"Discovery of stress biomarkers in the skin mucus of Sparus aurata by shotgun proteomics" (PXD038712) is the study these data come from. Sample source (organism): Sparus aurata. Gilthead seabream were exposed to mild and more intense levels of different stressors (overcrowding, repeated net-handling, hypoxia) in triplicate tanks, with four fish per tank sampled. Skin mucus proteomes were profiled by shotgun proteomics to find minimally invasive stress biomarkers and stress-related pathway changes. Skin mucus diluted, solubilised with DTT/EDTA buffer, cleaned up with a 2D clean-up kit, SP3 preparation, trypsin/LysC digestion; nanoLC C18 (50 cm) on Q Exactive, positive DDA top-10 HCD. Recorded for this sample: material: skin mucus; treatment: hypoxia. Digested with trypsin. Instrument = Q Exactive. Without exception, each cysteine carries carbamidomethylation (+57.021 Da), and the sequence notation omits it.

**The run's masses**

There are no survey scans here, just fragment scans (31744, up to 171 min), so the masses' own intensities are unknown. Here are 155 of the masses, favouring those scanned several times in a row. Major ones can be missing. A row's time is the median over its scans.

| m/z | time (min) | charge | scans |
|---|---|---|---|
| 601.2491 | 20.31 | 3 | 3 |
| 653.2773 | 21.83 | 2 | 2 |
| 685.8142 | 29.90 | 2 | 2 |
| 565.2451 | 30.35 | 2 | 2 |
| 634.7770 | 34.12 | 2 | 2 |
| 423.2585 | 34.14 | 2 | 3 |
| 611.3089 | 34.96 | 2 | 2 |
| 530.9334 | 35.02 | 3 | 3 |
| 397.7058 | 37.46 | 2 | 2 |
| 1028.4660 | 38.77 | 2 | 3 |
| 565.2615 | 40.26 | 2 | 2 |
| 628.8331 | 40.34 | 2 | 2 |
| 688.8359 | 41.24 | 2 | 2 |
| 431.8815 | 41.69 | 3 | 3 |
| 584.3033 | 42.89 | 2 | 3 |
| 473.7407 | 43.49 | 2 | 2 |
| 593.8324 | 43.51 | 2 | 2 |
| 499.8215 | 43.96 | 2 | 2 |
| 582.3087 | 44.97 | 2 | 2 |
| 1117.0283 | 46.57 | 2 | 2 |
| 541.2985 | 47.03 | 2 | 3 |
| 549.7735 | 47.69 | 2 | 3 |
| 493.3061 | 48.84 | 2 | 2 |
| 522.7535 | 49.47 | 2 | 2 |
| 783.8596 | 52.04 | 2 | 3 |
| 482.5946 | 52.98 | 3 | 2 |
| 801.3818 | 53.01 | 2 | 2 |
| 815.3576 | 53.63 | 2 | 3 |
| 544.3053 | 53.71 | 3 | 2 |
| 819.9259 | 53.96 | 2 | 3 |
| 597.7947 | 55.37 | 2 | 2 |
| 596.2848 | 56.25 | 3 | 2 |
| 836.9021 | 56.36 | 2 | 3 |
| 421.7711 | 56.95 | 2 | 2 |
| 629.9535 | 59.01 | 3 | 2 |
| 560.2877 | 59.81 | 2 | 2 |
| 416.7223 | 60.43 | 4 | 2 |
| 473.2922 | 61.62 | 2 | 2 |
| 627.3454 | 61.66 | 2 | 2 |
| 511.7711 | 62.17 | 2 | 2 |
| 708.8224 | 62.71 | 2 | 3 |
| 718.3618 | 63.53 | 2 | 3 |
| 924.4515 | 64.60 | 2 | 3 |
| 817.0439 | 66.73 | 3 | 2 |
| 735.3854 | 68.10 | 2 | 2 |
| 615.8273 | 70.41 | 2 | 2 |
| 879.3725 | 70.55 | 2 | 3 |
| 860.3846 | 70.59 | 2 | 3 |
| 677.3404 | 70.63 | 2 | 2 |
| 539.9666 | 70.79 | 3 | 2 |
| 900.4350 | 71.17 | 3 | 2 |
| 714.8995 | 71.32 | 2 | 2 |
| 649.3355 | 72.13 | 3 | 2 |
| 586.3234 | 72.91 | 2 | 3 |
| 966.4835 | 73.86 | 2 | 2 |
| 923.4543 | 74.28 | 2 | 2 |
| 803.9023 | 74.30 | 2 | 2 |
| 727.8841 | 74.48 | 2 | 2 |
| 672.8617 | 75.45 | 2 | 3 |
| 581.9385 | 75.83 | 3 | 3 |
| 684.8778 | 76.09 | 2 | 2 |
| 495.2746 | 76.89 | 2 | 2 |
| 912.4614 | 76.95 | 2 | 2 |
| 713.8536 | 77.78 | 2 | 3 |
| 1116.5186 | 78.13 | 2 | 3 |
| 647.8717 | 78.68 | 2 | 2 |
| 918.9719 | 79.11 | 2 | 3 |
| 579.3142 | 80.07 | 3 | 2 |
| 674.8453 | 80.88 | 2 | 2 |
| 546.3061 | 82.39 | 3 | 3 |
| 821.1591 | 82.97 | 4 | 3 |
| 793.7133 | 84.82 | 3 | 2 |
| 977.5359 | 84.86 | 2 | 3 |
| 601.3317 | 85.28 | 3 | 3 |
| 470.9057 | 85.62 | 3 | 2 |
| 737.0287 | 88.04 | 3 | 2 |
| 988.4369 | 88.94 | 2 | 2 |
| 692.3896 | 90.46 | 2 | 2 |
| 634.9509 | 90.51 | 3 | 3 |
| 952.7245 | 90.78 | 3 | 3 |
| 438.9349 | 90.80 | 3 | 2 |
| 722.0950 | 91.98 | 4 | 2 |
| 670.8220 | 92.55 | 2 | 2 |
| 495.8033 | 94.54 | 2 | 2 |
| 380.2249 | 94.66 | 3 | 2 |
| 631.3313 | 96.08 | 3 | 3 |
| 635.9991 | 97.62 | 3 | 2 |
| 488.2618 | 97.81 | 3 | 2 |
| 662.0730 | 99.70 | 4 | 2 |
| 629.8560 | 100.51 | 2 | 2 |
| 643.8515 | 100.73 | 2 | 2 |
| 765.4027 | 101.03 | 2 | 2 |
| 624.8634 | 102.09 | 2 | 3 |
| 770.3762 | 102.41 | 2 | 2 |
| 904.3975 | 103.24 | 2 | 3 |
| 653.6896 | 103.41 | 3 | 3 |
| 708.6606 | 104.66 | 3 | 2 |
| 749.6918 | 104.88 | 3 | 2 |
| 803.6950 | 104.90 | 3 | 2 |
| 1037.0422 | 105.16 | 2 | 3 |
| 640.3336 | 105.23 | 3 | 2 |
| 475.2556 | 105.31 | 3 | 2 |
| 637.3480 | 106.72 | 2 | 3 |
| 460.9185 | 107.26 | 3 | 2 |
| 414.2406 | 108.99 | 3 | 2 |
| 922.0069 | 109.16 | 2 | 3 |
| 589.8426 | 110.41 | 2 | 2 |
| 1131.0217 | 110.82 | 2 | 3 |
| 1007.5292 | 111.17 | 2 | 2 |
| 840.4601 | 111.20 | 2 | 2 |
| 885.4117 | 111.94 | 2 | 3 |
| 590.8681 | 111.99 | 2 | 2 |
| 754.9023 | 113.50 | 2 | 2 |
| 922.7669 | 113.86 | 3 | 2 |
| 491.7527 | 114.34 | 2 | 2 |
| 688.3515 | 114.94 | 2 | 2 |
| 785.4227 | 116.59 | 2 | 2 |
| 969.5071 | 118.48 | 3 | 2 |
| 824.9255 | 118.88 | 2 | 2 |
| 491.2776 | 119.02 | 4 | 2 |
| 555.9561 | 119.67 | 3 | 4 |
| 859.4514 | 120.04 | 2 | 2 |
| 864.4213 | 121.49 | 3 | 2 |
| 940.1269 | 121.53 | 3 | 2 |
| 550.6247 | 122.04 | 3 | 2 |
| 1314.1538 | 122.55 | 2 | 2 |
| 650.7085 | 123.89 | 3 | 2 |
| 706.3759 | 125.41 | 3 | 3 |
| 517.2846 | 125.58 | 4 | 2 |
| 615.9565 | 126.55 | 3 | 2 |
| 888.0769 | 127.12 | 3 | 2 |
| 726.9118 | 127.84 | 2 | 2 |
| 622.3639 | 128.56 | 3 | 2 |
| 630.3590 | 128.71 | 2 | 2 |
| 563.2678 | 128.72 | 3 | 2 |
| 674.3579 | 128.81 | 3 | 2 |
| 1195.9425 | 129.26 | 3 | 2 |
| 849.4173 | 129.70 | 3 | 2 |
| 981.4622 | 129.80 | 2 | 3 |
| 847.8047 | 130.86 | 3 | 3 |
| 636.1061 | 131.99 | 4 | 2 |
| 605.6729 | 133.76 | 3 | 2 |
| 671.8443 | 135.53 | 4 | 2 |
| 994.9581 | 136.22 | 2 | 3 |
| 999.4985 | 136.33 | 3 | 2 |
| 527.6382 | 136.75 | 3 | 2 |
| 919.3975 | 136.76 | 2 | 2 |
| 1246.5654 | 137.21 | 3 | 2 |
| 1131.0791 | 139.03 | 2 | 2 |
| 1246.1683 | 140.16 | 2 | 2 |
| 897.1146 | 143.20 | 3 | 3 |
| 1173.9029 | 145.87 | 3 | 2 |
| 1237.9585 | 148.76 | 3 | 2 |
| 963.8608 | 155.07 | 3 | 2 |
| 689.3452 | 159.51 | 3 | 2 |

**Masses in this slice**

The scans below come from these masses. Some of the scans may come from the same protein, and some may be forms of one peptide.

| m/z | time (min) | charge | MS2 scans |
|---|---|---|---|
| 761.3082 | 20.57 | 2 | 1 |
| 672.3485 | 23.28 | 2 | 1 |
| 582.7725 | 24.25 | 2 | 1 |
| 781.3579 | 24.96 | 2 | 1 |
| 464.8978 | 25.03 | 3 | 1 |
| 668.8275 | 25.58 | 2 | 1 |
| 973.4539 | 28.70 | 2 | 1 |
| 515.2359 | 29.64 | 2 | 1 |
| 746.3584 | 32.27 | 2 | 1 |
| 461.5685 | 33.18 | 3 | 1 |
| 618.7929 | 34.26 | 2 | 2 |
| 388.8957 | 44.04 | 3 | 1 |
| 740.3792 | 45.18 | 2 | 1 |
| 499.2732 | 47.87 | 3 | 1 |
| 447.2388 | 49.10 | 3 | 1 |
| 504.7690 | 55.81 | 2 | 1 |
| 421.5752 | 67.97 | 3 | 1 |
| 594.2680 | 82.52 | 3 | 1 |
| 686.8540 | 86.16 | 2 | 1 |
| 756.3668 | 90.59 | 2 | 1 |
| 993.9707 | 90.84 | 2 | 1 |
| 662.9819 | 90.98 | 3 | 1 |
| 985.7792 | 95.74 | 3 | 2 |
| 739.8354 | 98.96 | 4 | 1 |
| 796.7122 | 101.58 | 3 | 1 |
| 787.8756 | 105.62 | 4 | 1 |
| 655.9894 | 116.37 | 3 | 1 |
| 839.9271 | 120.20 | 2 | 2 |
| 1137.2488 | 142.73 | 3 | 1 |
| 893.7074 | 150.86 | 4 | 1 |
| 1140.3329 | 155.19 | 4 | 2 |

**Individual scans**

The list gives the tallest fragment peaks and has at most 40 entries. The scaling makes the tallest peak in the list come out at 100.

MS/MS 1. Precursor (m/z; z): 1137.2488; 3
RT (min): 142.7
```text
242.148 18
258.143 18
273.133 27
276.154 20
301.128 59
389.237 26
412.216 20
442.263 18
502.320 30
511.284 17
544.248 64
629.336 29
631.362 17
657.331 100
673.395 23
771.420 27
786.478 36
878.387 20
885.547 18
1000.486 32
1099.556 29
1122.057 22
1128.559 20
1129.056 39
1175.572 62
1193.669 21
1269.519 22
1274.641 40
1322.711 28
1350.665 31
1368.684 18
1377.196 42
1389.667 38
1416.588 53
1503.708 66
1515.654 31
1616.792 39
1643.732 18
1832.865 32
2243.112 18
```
Sequence: HYTAAIPTNVVGPYDNFNIENGHVLSALINR
Assignment confidence: very likely
Protein: GDP-L-fucose synthase (GFUS, A0A671UWY8)
Ion assignments:
- a2, 273.133
- b2, 301.128
- int(PTNV), 412.216
- int(PTNVV), 511.284
- b5, 544.248
- a6, 629.336
- b6, 657.331
- y6, 673.395
- y7, 786.478
- y8, 885.547
- y20++, 1122.057
- y11, 1193.669
- y12, 1322.711
- y25-NH3++, 1368.684
- y25++, 1377.196
- y20, 2243.112

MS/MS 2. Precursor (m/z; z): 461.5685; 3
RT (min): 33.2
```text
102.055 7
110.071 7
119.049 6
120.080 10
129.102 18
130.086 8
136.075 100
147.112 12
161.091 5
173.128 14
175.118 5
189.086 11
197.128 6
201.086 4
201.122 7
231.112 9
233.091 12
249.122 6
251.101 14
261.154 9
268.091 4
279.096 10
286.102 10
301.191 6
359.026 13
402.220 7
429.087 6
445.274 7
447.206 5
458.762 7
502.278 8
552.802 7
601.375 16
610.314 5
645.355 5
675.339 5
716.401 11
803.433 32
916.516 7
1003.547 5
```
Sequence: YDTSLSDGQLRK
Assignment confidence: near certain
Protein: GDP-L-fucose synthase (GFUS, A0A671UWY8)
Ion assignments:
- y1-H2O, 129.102
- y1-NH3, 130.086
- imm Y, 136.075
- y1, 147.112
- int(TS-CO), 161.091
- int(SL-CO), 173.128
- int(TS), 189.086
- int(SL), 201.122
- a2, 251.101
- b2, 279.096
- y5++, 301.191
- y7++, 402.220
- y8++, 458.762
- y9++, 502.278
- y10++, 552.802
- y5, 601.375
- y11++, 610.314
- y6, 716.401
- y7, 803.433
- y8, 916.516
- y9, 1003.547

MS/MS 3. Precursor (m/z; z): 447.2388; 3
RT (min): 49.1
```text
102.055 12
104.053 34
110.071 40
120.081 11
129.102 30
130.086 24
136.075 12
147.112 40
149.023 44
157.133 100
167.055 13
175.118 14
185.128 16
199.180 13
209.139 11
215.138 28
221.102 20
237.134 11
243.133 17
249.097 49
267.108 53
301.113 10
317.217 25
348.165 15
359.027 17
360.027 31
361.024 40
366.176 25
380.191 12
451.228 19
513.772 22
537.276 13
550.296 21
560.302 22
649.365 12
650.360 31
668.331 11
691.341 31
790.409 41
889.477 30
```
Sequence: AIEHVVMNEGLK
Assignment confidence: near certain
Protein: GDP-L-fucose synthase (GFUS, A0A671UWY8)
Ion assignments:
- imm E, 102.055
- imm M, 104.053
- imm H, 110.071
- y1-H2O, 129.102
- y1-NH3, 130.086
- y1, 147.112
- a2, 157.133
- b2, 185.128
- int(HV-CO), 209.139
- int(IE-CO), 215.138
- int(HV), 237.134
- int(IE), 243.133
- int(EH-H2O), 249.097
- int(EH), 267.108
- int(NEG), 301.113
- y3, 317.217
- int(EHV-H2O), 348.165
- int(EHV), 366.176
- int(IEH), 380.191
- b4, 451.228
- y9++, 513.772
- b5, 550.296
- y5, 560.302
- b6, 649.365
- y6, 691.341
- y7, 790.409
- y8, 889.477

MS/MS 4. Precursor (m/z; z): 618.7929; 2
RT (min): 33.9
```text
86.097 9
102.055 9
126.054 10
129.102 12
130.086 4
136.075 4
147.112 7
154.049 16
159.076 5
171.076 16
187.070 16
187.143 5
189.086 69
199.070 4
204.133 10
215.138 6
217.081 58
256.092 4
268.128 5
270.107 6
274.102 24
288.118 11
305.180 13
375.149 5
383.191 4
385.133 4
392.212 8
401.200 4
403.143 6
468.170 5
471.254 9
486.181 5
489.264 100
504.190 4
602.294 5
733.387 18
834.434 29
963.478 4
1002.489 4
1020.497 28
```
Sequence: SEGETIMPSTGK
Assignment confidence: near certain
Protein: Coatomer subunit delta (ARCN1, A0A671UKN7)
Ion assignments:
- imm L/I, 86.097
- imm E, 102.055
- y1-H2O, 129.102
- y1-NH3, 130.086
- y1, 147.112
- int(TG), 159.076
- int(EG), 187.070
- int(TI-CO), 187.143
- a2, 189.086
- b2-H2O, 199.070
- y2, 204.133
- int(TI), 215.138
- b2, 217.081
- b3-H2O, 256.092
- int(GET-H2O), 270.107
- b3, 274.102
- int(GET), 288.118
- y3, 305.180
- a4, 375.149
- b4-H2O, 385.133
- y4, 392.212
- int(GETI), 401.200
- b4, 403.143
- y5-H2O, 471.254
- b5-H2O, 486.181
- y5, 489.264
- b5, 504.190
- y6-H2O, 602.294
- y7, 733.387
- y8, 834.434
- y9, 963.478
- y10-H2O, 1002.489
- y10, 1020.497

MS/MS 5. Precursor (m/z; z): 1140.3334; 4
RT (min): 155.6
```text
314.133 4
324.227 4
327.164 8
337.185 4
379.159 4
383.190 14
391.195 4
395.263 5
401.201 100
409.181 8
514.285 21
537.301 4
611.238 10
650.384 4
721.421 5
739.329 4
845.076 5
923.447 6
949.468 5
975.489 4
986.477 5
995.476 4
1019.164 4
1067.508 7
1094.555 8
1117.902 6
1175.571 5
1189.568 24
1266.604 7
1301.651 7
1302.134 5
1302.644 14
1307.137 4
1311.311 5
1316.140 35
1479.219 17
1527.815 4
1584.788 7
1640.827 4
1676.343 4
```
Sequence: not identified

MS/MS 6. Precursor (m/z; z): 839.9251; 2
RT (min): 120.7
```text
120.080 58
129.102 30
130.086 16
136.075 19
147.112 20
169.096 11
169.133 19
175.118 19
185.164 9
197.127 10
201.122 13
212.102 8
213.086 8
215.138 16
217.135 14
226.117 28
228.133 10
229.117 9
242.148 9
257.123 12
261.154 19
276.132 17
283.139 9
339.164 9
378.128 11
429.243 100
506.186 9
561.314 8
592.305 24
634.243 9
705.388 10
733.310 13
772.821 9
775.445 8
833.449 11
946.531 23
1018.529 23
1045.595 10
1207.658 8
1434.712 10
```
Sequence: DDFQQVIQLYPANK
Assignment confidence: near certain
Protein: peptidylprolyl isomerase (FKBP4, A0A671VQE1)
Ion assignments:
- imm F, 120.080
- y1-H2O, 129.102
- y1-NH3, 130.086
- imm Y, 136.075
- y1, 147.112
- int(PA), 169.096
- int(QV), 228.133
- int(IQ), 242.148
- int(QQ), 257.123
- y2, 261.154
- int(FQ), 276.132
- int(PAN), 283.139
- b3, 378.128
- y4, 429.243
- b4, 506.186
- y5, 592.305
- b5, 634.243
- y6, 705.388
- b6, 733.310
- y7, 833.449
- y8, 946.531
- y9, 1045.595

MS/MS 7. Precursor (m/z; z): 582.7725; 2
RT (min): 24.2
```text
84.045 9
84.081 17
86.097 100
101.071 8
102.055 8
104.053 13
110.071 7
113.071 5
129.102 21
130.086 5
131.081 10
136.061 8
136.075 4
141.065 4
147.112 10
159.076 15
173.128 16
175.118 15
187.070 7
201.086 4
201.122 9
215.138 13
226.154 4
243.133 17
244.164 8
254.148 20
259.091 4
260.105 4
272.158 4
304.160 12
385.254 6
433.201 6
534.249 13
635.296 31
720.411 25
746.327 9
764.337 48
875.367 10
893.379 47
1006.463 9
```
Sequence: ASLEETTEER
Assignment confidence: near certain
Protein: Coiled-coil domain containing 12 (ccdc12, A0A671W636)
Ion assignments:
- imm E-H2O, 84.045
- imm L/I, 86.097
- imm E, 102.055
- a2, 131.081
- b2-H2O, 141.065
- b2, 159.076
- int(SL-CO), 173.128
- y1, 175.118
- int(SL), 201.122
- int(LE-CO), 215.138
- int(LE), 243.133
- a3, 244.164
- b3-H2O, 254.148
- int(EE), 259.091
- b3, 272.158
- y2, 304.160
- y3, 433.201
- y4, 534.249
- y5, 635.296
- y6-H2O, 746.327
- y6, 764.337
- y7-H2O, 875.367
- y7, 893.379
- y8, 1006.463

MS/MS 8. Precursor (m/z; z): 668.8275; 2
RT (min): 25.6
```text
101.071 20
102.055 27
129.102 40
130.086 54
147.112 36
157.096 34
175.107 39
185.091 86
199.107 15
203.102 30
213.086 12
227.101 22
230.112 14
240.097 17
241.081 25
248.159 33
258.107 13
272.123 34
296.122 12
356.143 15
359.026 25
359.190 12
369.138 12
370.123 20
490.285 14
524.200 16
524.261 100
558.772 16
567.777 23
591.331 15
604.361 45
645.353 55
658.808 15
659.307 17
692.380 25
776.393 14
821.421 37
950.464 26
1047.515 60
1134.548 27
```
Sequence: TTSPEETTIETK
Assignment confidence: near certain
Protein: Signal transducing adaptor molecule (SH3 domain and ITAM motif) 2 (STAM2, A0A671X2G9)
Ion assignments:
- imm E, 102.055
- y1-H2O, 129.102
- y1-NH3, 130.086
- y1, 147.112
- a2, 175.107
- b2-H2O, 185.091
- int(PE-CO), 199.107
- b2, 203.102
- int(PE), 227.101
- y2, 248.159
- b3-H2O, 272.123
- int(PEE), 356.143
- y3-H2O, 359.190
- y4, 490.285
- y9++, 524.261
- y10-H2O++, 558.772
- y10++, 567.777
- y5, 591.331
- y6, 692.380
- y7, 821.421
- y8, 950.464
- y9, 1047.515
- y10, 1134.548

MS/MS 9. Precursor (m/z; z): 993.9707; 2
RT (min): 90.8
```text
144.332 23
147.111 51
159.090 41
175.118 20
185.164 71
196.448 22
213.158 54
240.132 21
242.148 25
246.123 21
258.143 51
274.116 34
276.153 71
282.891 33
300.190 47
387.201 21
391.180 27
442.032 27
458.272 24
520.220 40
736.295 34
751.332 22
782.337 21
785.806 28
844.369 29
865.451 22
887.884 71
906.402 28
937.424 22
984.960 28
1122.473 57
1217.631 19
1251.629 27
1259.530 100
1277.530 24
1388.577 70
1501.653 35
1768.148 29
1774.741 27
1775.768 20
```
Sequence: IVSWLEHESGLSEEDEK
Assignment confidence: near certain
Protein: peptidylprolyl isomerase (FKBP4, A0A671VQE1)
Ion assignments:
- y1, 147.111
- imm W, 159.090
- a2, 185.164
- b2, 213.158
- int(SW-CO), 246.123
- y2-H2O, 258.143
- int(SW), 274.116
- y2, 276.153
- b3, 300.190
- int(SWL), 387.201
- y3, 391.180
- y4, 520.220
- y6, 736.295
- y13++, 751.332
- y14++, 844.369
- b7, 865.451
- y15++, 887.884
- y8, 906.402
- y16++, 937.424
- parent-H2O++, 984.960
- y10, 1122.473
- b11, 1251.629
- y11, 1259.530
- y12, 1388.577
- y13, 1501.653

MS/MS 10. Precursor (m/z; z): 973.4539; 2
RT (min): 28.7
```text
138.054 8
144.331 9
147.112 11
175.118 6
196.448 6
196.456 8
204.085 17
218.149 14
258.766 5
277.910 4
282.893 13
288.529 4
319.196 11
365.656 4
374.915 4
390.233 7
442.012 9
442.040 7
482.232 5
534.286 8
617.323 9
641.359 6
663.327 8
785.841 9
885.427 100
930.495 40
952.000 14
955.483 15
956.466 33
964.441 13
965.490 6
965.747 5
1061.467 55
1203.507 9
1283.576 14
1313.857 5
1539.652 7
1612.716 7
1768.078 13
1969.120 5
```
Sequence: ILREEEDPGEDEGSATAK
Assignment confidence: very likely
Protein: NCK interacting protein with SH3 domain (NCKIPSD, A0A671YPU9)
Ion assignments:
- y1, 147.112
- y2, 218.149
- y3, 319.196
- y4, 390.233
- y6, 534.286
- b5, 641.359
- y7, 663.327
- b7, 885.427
- parent-H2O++, 964.441
- y11, 1061.467
- b11, 1283.576

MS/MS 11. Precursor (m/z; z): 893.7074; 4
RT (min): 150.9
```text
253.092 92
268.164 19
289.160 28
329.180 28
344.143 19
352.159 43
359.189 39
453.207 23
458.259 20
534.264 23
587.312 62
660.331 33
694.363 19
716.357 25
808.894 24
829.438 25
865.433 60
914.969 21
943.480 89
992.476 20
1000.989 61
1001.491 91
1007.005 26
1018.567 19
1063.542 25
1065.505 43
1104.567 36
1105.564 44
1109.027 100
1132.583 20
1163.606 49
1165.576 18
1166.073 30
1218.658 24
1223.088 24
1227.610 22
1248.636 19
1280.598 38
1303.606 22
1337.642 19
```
Sequence: VSTAVISQLLDDLSEDGVLNDLERESILEENR
Assignment confidence: very likely
Protein: CARD domain-containing protein (A0A671UWN0)
Ion assignments:
- y2, 289.160
- int(ISQ), 329.180
- int(LDD), 344.143
- b4, 359.189
- b5, 458.259
- y5, 660.331
- y11++, 694.363
- y13++, 808.894
- y14++, 865.433
- y15++, 914.969
- y16++, 943.480
- y17-NH3++, 992.476
- y17++, 1000.989
- y17++ 13C, 1001.491
- y18++, 1065.505
- y19++, 1109.027
- y20++, 1165.576
- y20++ 13C, 1166.073
- y21++, 1223.088
- y22++, 1280.598

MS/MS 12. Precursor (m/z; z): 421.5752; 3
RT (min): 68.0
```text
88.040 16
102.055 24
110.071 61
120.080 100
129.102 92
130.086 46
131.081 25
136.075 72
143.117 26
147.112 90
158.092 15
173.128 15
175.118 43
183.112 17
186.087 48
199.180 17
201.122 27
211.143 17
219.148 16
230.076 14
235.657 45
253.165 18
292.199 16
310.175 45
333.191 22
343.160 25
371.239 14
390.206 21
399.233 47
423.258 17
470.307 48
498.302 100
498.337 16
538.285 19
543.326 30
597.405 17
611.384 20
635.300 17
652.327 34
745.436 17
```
Sequence: LREVLNDLYK
Assignment confidence: near certain
Protein: V-type proton ATPase subunit C (ATP6V1C1, A0A671V992)
Ion assignments:
- imm D, 88.040
- imm E, 102.055
- y1-H2O, 129.102
- y1-NH3, 130.086
- imm Y, 136.075
- y1, 147.112
- b2-NH3, 253.165
- y2, 310.175
- int(LND), 343.160
- a3, 371.239
- b3, 399.233
- y3, 423.258
- a4, 470.307
- b4, 498.302
- y4, 538.285
- b5, 611.384
- y5-NH3, 635.300
- y5, 652.327

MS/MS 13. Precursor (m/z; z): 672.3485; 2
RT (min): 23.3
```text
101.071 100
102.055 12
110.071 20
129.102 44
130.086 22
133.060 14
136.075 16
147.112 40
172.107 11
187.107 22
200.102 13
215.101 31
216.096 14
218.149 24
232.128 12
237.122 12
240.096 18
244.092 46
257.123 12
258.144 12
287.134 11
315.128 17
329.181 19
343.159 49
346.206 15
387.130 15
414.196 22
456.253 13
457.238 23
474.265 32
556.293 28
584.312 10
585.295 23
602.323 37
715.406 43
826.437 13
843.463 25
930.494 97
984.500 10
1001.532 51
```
Sequence: VDQASQLQQQAK
Assignment confidence: near certain
Protein: Uveal autoantigen with coiled-coil domains and ankyrin repeats (UACA, A0A671TN14)
Ion assignments:
- imm Q, 101.071
- y1-H2O, 129.102
- y1-NH3, 130.086
- y1, 147.112
- int(QA-CO), 172.107
- a2, 187.107
- int(QA), 200.102
- b2, 215.101
- int(SQ), 216.096
- y2, 218.149
- int(DQ), 244.092
- int(QQ), 257.123
- int(QAS), 287.134
- int(DQA), 315.128
- y3-NH3, 329.181
- b3, 343.159
- y3, 346.206
- b4, 414.196
- y4-H2O, 456.253
- y4-NH3, 457.238
- y4, 474.265
- y10-H2O++, 556.293
- y5-NH3, 585.295
- y5, 602.323
- y6, 715.406
- y7-NH3, 826.437
- y7, 843.463
- y8, 930.494
- y9-NH3, 984.500
- y9, 1001.532

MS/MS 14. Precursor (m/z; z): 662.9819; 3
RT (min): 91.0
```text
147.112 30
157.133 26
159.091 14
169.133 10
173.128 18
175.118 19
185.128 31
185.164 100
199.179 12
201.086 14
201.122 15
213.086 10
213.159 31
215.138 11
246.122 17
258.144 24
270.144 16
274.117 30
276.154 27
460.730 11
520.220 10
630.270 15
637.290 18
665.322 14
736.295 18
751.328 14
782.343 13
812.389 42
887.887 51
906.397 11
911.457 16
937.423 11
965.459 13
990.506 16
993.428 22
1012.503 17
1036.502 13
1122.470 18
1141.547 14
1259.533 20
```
The same neutral mass as scan 9, at another charge and at about the same time. Recurring here: that scan's y4, y6, y8, y10, y11, y13++, y15++ and y16++.
Sequence: IVSWLEHESGLSEEDEK
Assignment confidence: near certain
Protein: peptidylprolyl isomerase (FKBP4, A0A671VQE1)
Ion assignments:
- y1, 147.112
- imm W, 159.091
- int(LS-CO), 173.128
- a2, 185.164
- int(LS), 201.122
- b2, 213.159
- int(SW-CO), 246.122
- y2-H2O, 258.144
- int(SW), 274.117
- y2, 276.154
- y4, 520.220
- y11++, 630.270
- y6, 736.295
- y13++, 751.328
- y15++, 887.887
- y8, 906.397
- y16++, 937.423
- y9, 993.428
- y10, 1122.470
- y11, 1259.533

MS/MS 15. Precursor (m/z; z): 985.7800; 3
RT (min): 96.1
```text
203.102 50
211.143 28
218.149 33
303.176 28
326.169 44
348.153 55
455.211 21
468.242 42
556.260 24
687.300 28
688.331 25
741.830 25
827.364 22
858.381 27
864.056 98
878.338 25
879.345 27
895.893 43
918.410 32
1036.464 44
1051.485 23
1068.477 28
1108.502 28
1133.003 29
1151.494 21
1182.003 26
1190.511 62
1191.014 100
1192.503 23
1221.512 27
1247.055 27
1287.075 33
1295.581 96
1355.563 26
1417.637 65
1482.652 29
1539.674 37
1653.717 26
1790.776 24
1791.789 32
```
Sequence: TTYPIDETMIHNGPPHDSNFGYSYAK
Assignment confidence: near certain
Protein: GDP-L-fucose synthase (GFUS, A0A671UWY8)
Ion assignments:
- b2, 203.102
- int(PI), 211.143
- y2, 218.149
- int(PID), 326.169
- b3-H2O, 348.153
- int(PIDE), 455.211
- y4, 468.242
- int(PIDET), 556.260
- int(PIDETM), 687.300
- y6, 688.331
- y13++, 741.830
- y15++, 827.364
- y23+++, 864.056
- y16++, 895.893
- y24+++, 918.410
- y9, 1036.464
- y19++, 1068.477
- y20++, 1133.003
- y10, 1151.494
- y21-NH3++, 1182.003
- y21++, 1190.511
- y21++ 13C, 1191.014
- y22++, 1247.055
- y23-NH3++, 1287.075
- y23++, 1295.581
- y13, 1482.652
- y14, 1539.674
- y15, 1653.717
- y16, 1790.776
- y16 13C, 1791.789

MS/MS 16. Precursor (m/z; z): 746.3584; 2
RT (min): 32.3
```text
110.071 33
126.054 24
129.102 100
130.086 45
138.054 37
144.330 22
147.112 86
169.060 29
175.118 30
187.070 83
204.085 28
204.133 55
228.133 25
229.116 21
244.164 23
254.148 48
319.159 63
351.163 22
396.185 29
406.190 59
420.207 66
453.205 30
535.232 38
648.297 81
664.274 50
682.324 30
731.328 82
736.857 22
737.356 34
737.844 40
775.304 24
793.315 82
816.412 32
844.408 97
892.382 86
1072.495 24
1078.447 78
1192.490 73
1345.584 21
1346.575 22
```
Sequence: REGTGTELPMTGDK
Assignment confidence: very likely
Protein: peptidylprolyl isomerase (FKBP4, A0A671VQE1)
Ion assignments:
- y1-H2O, 129.102
- y1-NH3, 130.086
- y1, 147.112
- y3, 319.159
- y4, 420.207
- y6, 648.297
- b7, 731.328
- parent-H2O++, 737.356
- parent-NH3++, 737.844
- a8, 816.412
- b8, 844.408
- b10, 1072.495
- b13, 1345.584

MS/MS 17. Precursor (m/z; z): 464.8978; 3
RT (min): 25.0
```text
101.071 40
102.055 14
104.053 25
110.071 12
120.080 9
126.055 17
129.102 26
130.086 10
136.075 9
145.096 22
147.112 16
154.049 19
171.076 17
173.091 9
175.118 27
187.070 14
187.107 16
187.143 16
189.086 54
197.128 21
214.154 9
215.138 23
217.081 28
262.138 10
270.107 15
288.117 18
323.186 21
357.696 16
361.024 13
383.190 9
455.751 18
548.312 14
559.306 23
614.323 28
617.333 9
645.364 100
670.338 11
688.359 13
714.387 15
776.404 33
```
Against scan 4, this peptide measures about 156.10 Da heavier. Recurring here: scan 4's b2. Shifted by that mass: that scan's y4 to 548.312 (y5 here), y5 to 645.364 (y6 here).
Sequence: SEGETIMPSTGKR
Assignment confidence: very likely
Protein: Coatomer subunit delta (ARCN1, A0A671UKN7)
Ion assignments:
- imm E, 102.055
- imm M, 104.053
- y1, 175.118
- a2, 189.086
- b2, 217.081
- int(GET-H2O), 270.107
- int(GET), 288.117
- y6++, 323.186
- y5, 548.312
- y6, 645.364
- y7, 776.404

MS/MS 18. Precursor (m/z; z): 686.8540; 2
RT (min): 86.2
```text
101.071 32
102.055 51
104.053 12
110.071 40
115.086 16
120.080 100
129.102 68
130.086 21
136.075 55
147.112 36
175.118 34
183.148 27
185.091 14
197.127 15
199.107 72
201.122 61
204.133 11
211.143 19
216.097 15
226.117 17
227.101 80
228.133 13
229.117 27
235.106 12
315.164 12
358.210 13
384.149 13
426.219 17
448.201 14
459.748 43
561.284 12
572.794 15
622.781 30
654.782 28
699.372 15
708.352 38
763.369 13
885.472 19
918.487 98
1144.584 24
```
Sequence: VEPEPIFIDEGK
Assignment confidence: near certain
Protein: Signal transducing adaptor molecule (SH3 domain and ITAM motif) 2 (STAM2, A0A671X2G9)
Ion assignments:
- imm E, 102.055
- imm F, 120.080
- y1-H2O, 129.102
- y1-NH3, 130.086
- y1, 147.112
- int(PI-CO), 183.148
- int(EP-CO), 199.107
- a2, 201.122
- y2, 204.133
- int(PI), 211.143
- int(EP), 227.101
- b2, 229.117
- y3-H2O, 315.164
- int(PIF), 358.210
- y4, 448.201
- y8++, 459.748
- y5, 561.284
- y10++, 572.794
- y6, 708.352
- y8, 918.487
- y10, 1144.584

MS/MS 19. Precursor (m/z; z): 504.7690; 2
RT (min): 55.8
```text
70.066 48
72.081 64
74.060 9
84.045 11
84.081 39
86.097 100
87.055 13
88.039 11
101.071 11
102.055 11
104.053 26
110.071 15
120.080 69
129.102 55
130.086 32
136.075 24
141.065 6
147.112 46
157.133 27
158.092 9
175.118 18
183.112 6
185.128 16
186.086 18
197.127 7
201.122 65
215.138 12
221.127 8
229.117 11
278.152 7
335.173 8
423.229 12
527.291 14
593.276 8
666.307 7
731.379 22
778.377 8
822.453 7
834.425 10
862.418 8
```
Sequence: RGEALFGMK
Assignment confidence: near certain
Protein: peptidylprolyl isomerase (FKBP4, A0A671VQE1)
Ion assignments:
- imm E-H2O, 84.045
- imm K-NH3, 84.081
- imm L/I, 86.097
- imm E, 102.055
- imm M, 104.053
- imm F, 120.080
- y1-H2O, 129.102
- y1-NH3, 130.086
- y1, 147.112
- y2, 278.152
- y3, 335.173
- b5, 527.291
- b7, 731.379
- y7-NH3, 778.377
- a8, 834.425
- b8, 862.418

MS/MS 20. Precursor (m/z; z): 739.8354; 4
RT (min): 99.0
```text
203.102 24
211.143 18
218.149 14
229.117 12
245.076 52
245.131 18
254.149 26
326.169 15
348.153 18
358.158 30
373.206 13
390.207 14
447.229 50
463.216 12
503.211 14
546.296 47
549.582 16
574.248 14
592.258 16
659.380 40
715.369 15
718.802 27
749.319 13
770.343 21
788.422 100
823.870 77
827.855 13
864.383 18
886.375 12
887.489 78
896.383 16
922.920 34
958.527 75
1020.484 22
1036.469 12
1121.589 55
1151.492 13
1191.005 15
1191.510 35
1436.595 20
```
Against scan 15, this peptide measures about 0.99 Da heavier. Shared peaks include that scan's b2, y2, y9 and y10. Shifted by that mass, divided by the ion's charge: scan 15's y15++ to 827.855, y16++ to 896.383, y21++ to 1191.005, y23+++ to 864.383.
Sequence: TTYPIDETMIHN(deam)GPPHDSNFGYSYAK
Assignment confidence: very likely
Protein: GDP-L-fucose synthase (GFUS, A0A671UWY8)
Ion assignments:
- b2, 203.102
- y2, 218.149
- b3-H2O, 348.153
- b4, 463.216
- y14++, 770.343
- y15++, 827.855
- y23+++, 864.383
- y16++, 896.383
- y9, 1036.469
- y10, 1151.492
- y21++, 1191.005
- y21++ 13C, 1191.510

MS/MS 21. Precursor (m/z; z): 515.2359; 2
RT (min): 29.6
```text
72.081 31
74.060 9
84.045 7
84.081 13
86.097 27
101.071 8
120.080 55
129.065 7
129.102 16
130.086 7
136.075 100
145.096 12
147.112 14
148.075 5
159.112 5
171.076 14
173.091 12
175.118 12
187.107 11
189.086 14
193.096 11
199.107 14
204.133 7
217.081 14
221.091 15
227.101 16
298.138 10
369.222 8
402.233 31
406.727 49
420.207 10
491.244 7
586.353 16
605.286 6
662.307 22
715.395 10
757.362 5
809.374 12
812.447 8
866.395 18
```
Sequence: YGFGNAGSEK
Assignment confidence: near certain
Protein: peptidylprolyl isomerase (FKBP4, A0A671VQE1)
Ion assignments:
- imm E-H2O, 84.045
- imm K-NH3, 84.081
- int(AG-CO), 101.071
- imm F, 120.080
- int(AG), 129.065
- y1-H2O, 129.102
- y1-NH3, 130.086
- imm Y, 136.075
- y1, 147.112
- int(SE-CO), 189.086
- a2, 193.096
- int(SE), 217.081
- b2, 221.091
- y4, 420.207
- y5, 491.244
- y6, 605.286
- y7, 662.307
- y8, 809.374
- y9, 866.395

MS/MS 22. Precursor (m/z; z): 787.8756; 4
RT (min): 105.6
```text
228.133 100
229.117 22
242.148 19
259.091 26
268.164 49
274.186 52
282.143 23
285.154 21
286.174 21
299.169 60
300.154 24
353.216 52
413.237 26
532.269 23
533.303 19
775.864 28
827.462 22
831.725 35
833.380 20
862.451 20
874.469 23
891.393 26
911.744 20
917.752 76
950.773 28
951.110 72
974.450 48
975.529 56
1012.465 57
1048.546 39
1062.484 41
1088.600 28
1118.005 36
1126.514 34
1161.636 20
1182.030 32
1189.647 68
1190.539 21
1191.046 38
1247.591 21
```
Sequence: INAVEEIQQTNKDDFWSQAQRDEEVR
Assignment confidence: very likely
Protein: Drebrin-like a (A0A671VT34)
Ion assignments:
- b2, 228.133
- int(VE), 229.117
- int(IQ), 242.148
- int(EE), 259.091
- y2, 274.186
- b3-NH3, 282.143
- int(NAV), 285.154
- b3, 299.169
- int(AVE), 300.154
- y4, 532.269
- y12++, 775.864
- y20+++, 831.725
- y13++, 833.380
- y22+++, 917.752
- y23+++, 950.773
- y23+++ 13C, 951.110
- y24+++, 974.450
- y25+++, 1012.465
- y17++, 1062.484
- y18-NH3++, 1118.005
- y18++, 1126.514
- y19-NH3++, 1182.030
- y19++, 1190.539
- y19++ 13C, 1191.046

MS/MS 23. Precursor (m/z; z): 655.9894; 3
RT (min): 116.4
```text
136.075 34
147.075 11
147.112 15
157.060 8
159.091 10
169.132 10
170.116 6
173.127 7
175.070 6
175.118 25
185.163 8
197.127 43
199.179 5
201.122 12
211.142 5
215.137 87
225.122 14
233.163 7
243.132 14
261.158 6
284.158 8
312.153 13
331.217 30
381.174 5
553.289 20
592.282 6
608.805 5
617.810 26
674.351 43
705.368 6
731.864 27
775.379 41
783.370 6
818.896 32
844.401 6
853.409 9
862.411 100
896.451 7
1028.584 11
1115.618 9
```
Sequence: EISSSDLETAMSVIGDRR
Assignment confidence: near certain
Protein: Huntingtin interacting protein K (HYPK, A0A671U3D0)
Ion assignments:
- int(SS-CO), 147.075
- int(SS-H2O), 157.060
- int(IS-CO), 173.127
- int(SS), 175.070
- y1, 175.118
- int(IS), 201.122
- a2, 215.137
- b2-H2O, 225.122
- b2, 243.132
- b3-H2O, 312.153
- y2, 331.217
- y10++, 553.289
- y11-H2O++, 608.805
- y11++, 617.810
- y12++, 674.351
- y13++, 731.864
- y14++, 775.379
- y15++, 818.896
- y16-H2O++, 853.409
- y16++, 862.411

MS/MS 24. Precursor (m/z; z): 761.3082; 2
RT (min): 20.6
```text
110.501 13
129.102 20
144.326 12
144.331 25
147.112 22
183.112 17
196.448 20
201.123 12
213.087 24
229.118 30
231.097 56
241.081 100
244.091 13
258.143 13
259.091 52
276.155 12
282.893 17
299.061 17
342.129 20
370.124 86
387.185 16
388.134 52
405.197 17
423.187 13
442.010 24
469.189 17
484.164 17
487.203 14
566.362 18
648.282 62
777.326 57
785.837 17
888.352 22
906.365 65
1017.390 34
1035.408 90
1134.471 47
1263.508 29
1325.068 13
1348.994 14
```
Sequence: EEEVEEEGGEEEK
Assignment confidence: near certain
Protein: Matrin 3-like 1.1 (matr3l1.2, A0A671UB95)
Ion assignments:
- y1-H2O, 129.102
- y1, 147.112
- int(EV-CO), 201.123
- int(EV), 229.118
- a2, 231.097
- b2-H2O, 241.081
- int(EGG), 244.091
- y2-H2O, 258.143
- b2, 259.091
- y2, 276.155
- b3-H2O, 370.124
- y3-H2O, 387.185
- b3, 388.134
- y3, 405.197
- b4-H2O, 469.189
- b4, 487.203
- y6, 648.282
- y7, 777.326
- y8-H2O, 888.352
- y8, 906.365
- y9-H2O, 1017.390
- y9, 1035.408
- y10, 1134.471
- y11, 1263.508

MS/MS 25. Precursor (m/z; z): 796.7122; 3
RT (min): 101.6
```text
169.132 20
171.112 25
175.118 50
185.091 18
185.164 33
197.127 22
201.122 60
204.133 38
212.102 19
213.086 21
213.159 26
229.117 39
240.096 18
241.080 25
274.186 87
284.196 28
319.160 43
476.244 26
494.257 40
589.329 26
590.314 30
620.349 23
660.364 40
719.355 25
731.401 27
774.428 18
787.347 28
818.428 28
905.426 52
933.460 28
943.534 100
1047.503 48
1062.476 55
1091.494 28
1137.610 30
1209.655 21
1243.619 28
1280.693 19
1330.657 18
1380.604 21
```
Sequence: DLSSDGNQLQSPVNDSAALSDVR
Assignment confidence: near certain
Protein: Cordon-bleu WH2 repeat protein like 1 (COBLL1, A0A671XJD6)
Ion assignments:
- y1, 175.118
- a2, 201.122
- b2, 229.117
- y2, 274.186
- y4, 476.244
- y5, 589.329
- y6, 660.364
- y7, 731.401
- y8, 818.428
- y9, 933.460
- y10, 1047.503
- y12, 1243.619
- y13, 1330.657

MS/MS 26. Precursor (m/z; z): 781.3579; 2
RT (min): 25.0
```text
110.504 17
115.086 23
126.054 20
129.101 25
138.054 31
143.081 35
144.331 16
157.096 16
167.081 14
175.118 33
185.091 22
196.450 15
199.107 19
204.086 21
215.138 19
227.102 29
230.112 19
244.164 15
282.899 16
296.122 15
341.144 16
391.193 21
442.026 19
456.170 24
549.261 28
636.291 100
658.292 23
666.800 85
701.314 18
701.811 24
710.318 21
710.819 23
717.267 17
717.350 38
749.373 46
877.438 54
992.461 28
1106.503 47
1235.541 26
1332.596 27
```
Sequence: AASPENDQLSSASER
Assignment confidence: near certain
Protein: Myosin light chain kinase, smooth muscle-like (LOC115571345, A0A671YL83)
Ion assignments:
- a2, 115.086
- b2, 143.081
- int(SP-CO), 157.096
- int(SP-H2O), 167.081
- y1, 175.118
- int(SP), 185.091
- int(PE-CO), 199.107
- int(PE), 227.102
- b3, 230.112
- int(PEN), 341.144
- y3, 391.193
- int(PEND), 456.170
- y5, 549.261
- y6, 636.291
- y12-NH3++, 658.292
- y12++, 666.800
- y13-H2O++, 701.314
- y13-NH3++, 701.811
- y13++, 710.318
- y13++ 13C, 710.819
- y7, 749.373
- y8, 877.438
- y9, 992.461
- y10, 1106.503
- y11, 1235.541
- y12, 1332.596

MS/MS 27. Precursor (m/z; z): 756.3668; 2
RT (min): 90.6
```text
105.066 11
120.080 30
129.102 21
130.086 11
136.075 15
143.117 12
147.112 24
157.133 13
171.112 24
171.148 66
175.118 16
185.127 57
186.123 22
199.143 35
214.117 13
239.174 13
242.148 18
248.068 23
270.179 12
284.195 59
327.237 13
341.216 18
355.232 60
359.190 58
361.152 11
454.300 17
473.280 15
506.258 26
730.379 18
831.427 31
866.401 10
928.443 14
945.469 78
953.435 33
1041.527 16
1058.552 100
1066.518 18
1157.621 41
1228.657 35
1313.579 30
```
Sequence: VVSCLSSCIFPDK
Assignment confidence: near certain
Protein: GDP-L-fucose synthase (GFUS, A0A671UWY8)
Ion assignments:
- imm F, 120.080
- y1-H2O, 129.102
- y1-NH3, 130.086
- y1, 147.112
- a2, 171.148
- b2, 199.143
- y3, 359.190
- int(SCL), 361.152
- y4, 506.258
- y7, 866.401
- y8, 953.435
- y9, 1066.518
- y11, 1313.579
Probably co-isolated: LAVAVLNTQEIGGAR, 2+, precursor 756.43. Ions: y1 175.118, b2 185.127, b3 284.195, b4 355.232, b5 454.300, y5 473.280, y7 730.379, y8 831.427, y9 945.469, y10 1058.552, y11 1157.621, y12 1228.657

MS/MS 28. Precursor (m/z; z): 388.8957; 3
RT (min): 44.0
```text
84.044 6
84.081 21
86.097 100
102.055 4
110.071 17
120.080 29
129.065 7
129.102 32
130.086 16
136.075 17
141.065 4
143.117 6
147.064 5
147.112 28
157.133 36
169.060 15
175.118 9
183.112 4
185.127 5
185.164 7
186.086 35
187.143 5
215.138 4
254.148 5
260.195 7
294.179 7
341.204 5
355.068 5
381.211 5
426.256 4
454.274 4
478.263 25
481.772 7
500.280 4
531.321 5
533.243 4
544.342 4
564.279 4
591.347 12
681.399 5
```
Sequence: AIEGIHNVALK
Assignment confidence: near certain
Protein: NCK interacting protein with SH3 domain (NCKIPSD, A0A671YPU9)
Ion assignments:
- imm E-H2O, 84.044
- imm K-NH3, 84.081
- imm L/I, 86.097
- imm E, 102.055
- imm H, 110.071
- y1-H2O, 129.102
- y1-NH3, 130.086
- y1, 147.112
- a2, 157.133
- b2, 185.127
- y2, 260.195
- y6++, 341.204
- y8++, 426.256
- y9-H2O++, 481.772
- y5, 544.342
- y6, 681.399

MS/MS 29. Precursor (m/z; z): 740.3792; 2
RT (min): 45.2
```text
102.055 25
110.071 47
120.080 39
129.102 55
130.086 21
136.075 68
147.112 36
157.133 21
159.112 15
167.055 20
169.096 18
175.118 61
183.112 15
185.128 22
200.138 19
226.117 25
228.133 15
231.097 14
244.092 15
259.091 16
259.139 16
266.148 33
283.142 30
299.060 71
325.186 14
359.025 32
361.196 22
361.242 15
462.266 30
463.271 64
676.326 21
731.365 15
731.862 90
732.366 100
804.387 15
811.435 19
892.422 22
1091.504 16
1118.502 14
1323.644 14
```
Sequence: RALEESYQNLTR
Assignment confidence: very likely
Protein: Abl-interactor 1a (ABI1, A0A671WKE3)
Ion assignments:
- imm E, 102.055
- imm Y, 136.075
- y1, 175.118
- y2-NH3, 259.139
- parent-H2O++, 731.365
- parent-NH3++, 731.862
- parent-NH3++ 13C, 732.366
- b9, 1091.504
- y11, 1323.644

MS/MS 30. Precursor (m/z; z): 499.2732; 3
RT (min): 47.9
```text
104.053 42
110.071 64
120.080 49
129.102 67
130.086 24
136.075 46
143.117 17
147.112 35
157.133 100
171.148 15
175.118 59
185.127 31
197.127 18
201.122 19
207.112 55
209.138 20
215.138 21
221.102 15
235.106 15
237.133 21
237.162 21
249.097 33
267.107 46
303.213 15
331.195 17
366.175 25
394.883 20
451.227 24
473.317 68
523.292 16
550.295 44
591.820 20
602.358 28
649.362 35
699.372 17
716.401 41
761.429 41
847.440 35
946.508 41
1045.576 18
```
Relative to scan 3, this peptide measures about 156.10 Da heavier. Recurring here: that scan's b2, b4, b5 and b6. Moved by the same mass: scan 3's y1 to 303.213 (y2 here), y3 to 473.317 (y4 here), y5 to 716.401 (y6 here), y6 to 847.440 (y7 here), y7 to 946.508 (y8 here).
Sequence: AIEHVVMNEGLKR
Assignment confidence: near certain
Protein: GDP-L-fucose synthase (GFUS, A0A671UWY8)
Ion assignments:
- imm M, 104.053
- imm H, 110.071
- a2, 157.133
- y1, 175.118
- b2, 185.127
- int(HV-CO), 209.138
- int(HV), 237.133
- y4++, 237.162
- int(EH-H2O), 249.097
- int(EH), 267.107
- y2, 303.213
- int(EHV), 366.175
- y10+++, 394.883
- b4, 451.227
- y4, 473.317
- y9++, 523.292
- b5, 550.295
- y10++, 591.820
- y5, 602.358
- b6, 649.362
- y6-NH3, 699.372
- y6, 716.401
- y7, 847.440
- y8, 946.508
- y9, 1045.576

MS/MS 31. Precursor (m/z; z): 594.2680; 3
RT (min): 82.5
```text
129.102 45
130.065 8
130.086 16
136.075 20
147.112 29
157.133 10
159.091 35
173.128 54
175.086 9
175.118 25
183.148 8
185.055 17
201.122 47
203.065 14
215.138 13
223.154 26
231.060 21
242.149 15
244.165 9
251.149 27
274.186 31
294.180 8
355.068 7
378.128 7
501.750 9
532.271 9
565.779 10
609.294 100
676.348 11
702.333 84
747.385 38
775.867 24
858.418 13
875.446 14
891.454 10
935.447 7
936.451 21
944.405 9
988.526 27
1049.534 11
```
Against scan 22, this peptide measures about 1367.69 Da lighter. Recurring here: that scan's y2, y4 and y12++.
Sequence: DDFWSQAQRDEEVR
Assignment confidence: near certain
Protein: Drebrin-like a (A0A671VT34)
Ion assignments:
- imm W, 159.091
- y1, 175.118
- a2, 203.065
- b2, 231.060
- y2, 274.186
- b3, 378.128
- y8++, 501.750
- y4, 532.271
- y9++, 565.779
- y10++, 609.294
- y11++, 702.333
- y12++, 775.867

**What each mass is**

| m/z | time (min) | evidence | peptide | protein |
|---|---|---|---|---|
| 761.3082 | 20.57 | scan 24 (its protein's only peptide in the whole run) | EEEVEEEGGEEEK | matr3l1.2 (rests on one peptide) |
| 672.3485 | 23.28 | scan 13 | VDQASQLQQQAK | UACA |
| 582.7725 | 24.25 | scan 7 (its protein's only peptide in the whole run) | ASLEETTEER | ccdc12 (rests on one peptide) |
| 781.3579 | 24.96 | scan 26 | AASPENDQLSSASER | Myosin light chain kinase, smooth muscle-like (A0A671YL83) |
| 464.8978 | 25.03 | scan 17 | SEGETIMPSTGKR | ARCN1 |
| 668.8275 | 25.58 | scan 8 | TTSPEETTIETK | STAM2 |
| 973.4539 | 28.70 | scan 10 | ILREEEDPGEDEGSATAK | NCKIPSD |
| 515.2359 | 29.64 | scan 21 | YGFGNAGSEK | FKBP4 |
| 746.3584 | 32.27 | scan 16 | REGTGTELPMTGDK | FKBP4 |
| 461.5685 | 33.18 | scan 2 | YDTSLSDGQLRK | GFUS |
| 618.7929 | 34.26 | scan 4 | SEGETIMPSTGK | ARCN1 |
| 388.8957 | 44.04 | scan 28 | AIEGIHNVALK | NCKIPSD |
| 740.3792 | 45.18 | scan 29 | RALEESYQNLTR | ABI1 |
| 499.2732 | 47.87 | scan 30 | AIEHVVMNEGLKR | GFUS |
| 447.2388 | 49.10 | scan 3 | AIEHVVMNEGLK | GFUS |
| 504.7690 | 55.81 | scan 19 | RGEALFGMK | FKBP4 |
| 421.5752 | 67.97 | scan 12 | LREVLNDLYK | ATP6V1C1 |
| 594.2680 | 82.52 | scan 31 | DDFWSQAQRDEEVR | Drebrin-like a (A0A671VT34) |
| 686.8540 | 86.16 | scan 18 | VEPEPIFIDEGK | STAM2 |
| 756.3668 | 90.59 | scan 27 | VVSCLSSCIFPDK | GFUS |
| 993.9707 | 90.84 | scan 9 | IVSWLEHESGLSEEDEK | FKBP4 |
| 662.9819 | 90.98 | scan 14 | IVSWLEHESGLSEEDEK | FKBP4 |
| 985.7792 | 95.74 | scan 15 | TTYPIDETMIHNGPPHDSNFGYSYAK | GFUS |
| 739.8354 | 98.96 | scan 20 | TTYPIDETMIHN(deam)GPPHDSNFGYSYAK | GFUS |
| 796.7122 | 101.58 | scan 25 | DLSSDGNQLQSPVNDSAALSDVR | COBLL1 |
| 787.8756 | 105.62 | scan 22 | INAVEEIQQTNKDDFWSQAQRDEEVR | Drebrin-like a (A0A671VT34) |
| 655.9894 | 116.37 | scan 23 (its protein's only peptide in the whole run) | EISSSDLETAMSVIGDRR | HYPK (rests on one peptide) |
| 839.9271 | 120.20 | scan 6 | DDFQQVIQLYPANK | FKBP4 |
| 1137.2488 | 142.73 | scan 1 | HYTAAIPTNVVGPYDNFNIENGHVLSALINR | GFUS |
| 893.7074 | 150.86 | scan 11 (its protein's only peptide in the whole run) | VSTAVISQLLDDLSEDGVLNDLERESILEENR | CARD domain-containing protein (A0A671UWN0) (rests on one peptide) |
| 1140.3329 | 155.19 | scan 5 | no label | - |

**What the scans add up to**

- Scans 1, 2, 3, 15, 20, 27 and 30: 6 peptides of GDP-L-fucose synthase (GFUS, A0A671UWY8). These scans cover residues 24-36, 112-150, 167-197 and 274-285 of its 324 residues.
- Scans 4 and 17: 2 peptides of Coatomer subunit delta (ARCN1, A0A671UKN7). These scans cover residues 256-268 of its 522 residues.
- Scans 6, 9, 14, 16, 19 and 21: 5 peptides of peptidylprolyl isomerase (FKBP4, A0A671VQE1). These scans cover residues 39-52, 225-234, 296-312, 359-367 and 374-387 of its 455 residues.
- Scans 8 and 18: 2 peptides of Signal transducing adaptor molecule (SH3 domain and ITAM motif) 2 (STAM2, A0A671X2G9). These scans cover residues 275-298 of its 511 residues.
- Scans 10 and 28: 2 peptides of NCK interacting protein with SH3 domain (NCKIPSD, A0A671YPU9). These scans cover residues 71-81 and 730-747 of its 769 residues.
- Scans 22 and 31: 2 peptides of Drebrin-like a (A0A671VT34). These scans cover residues 164-189 of its 379 residues.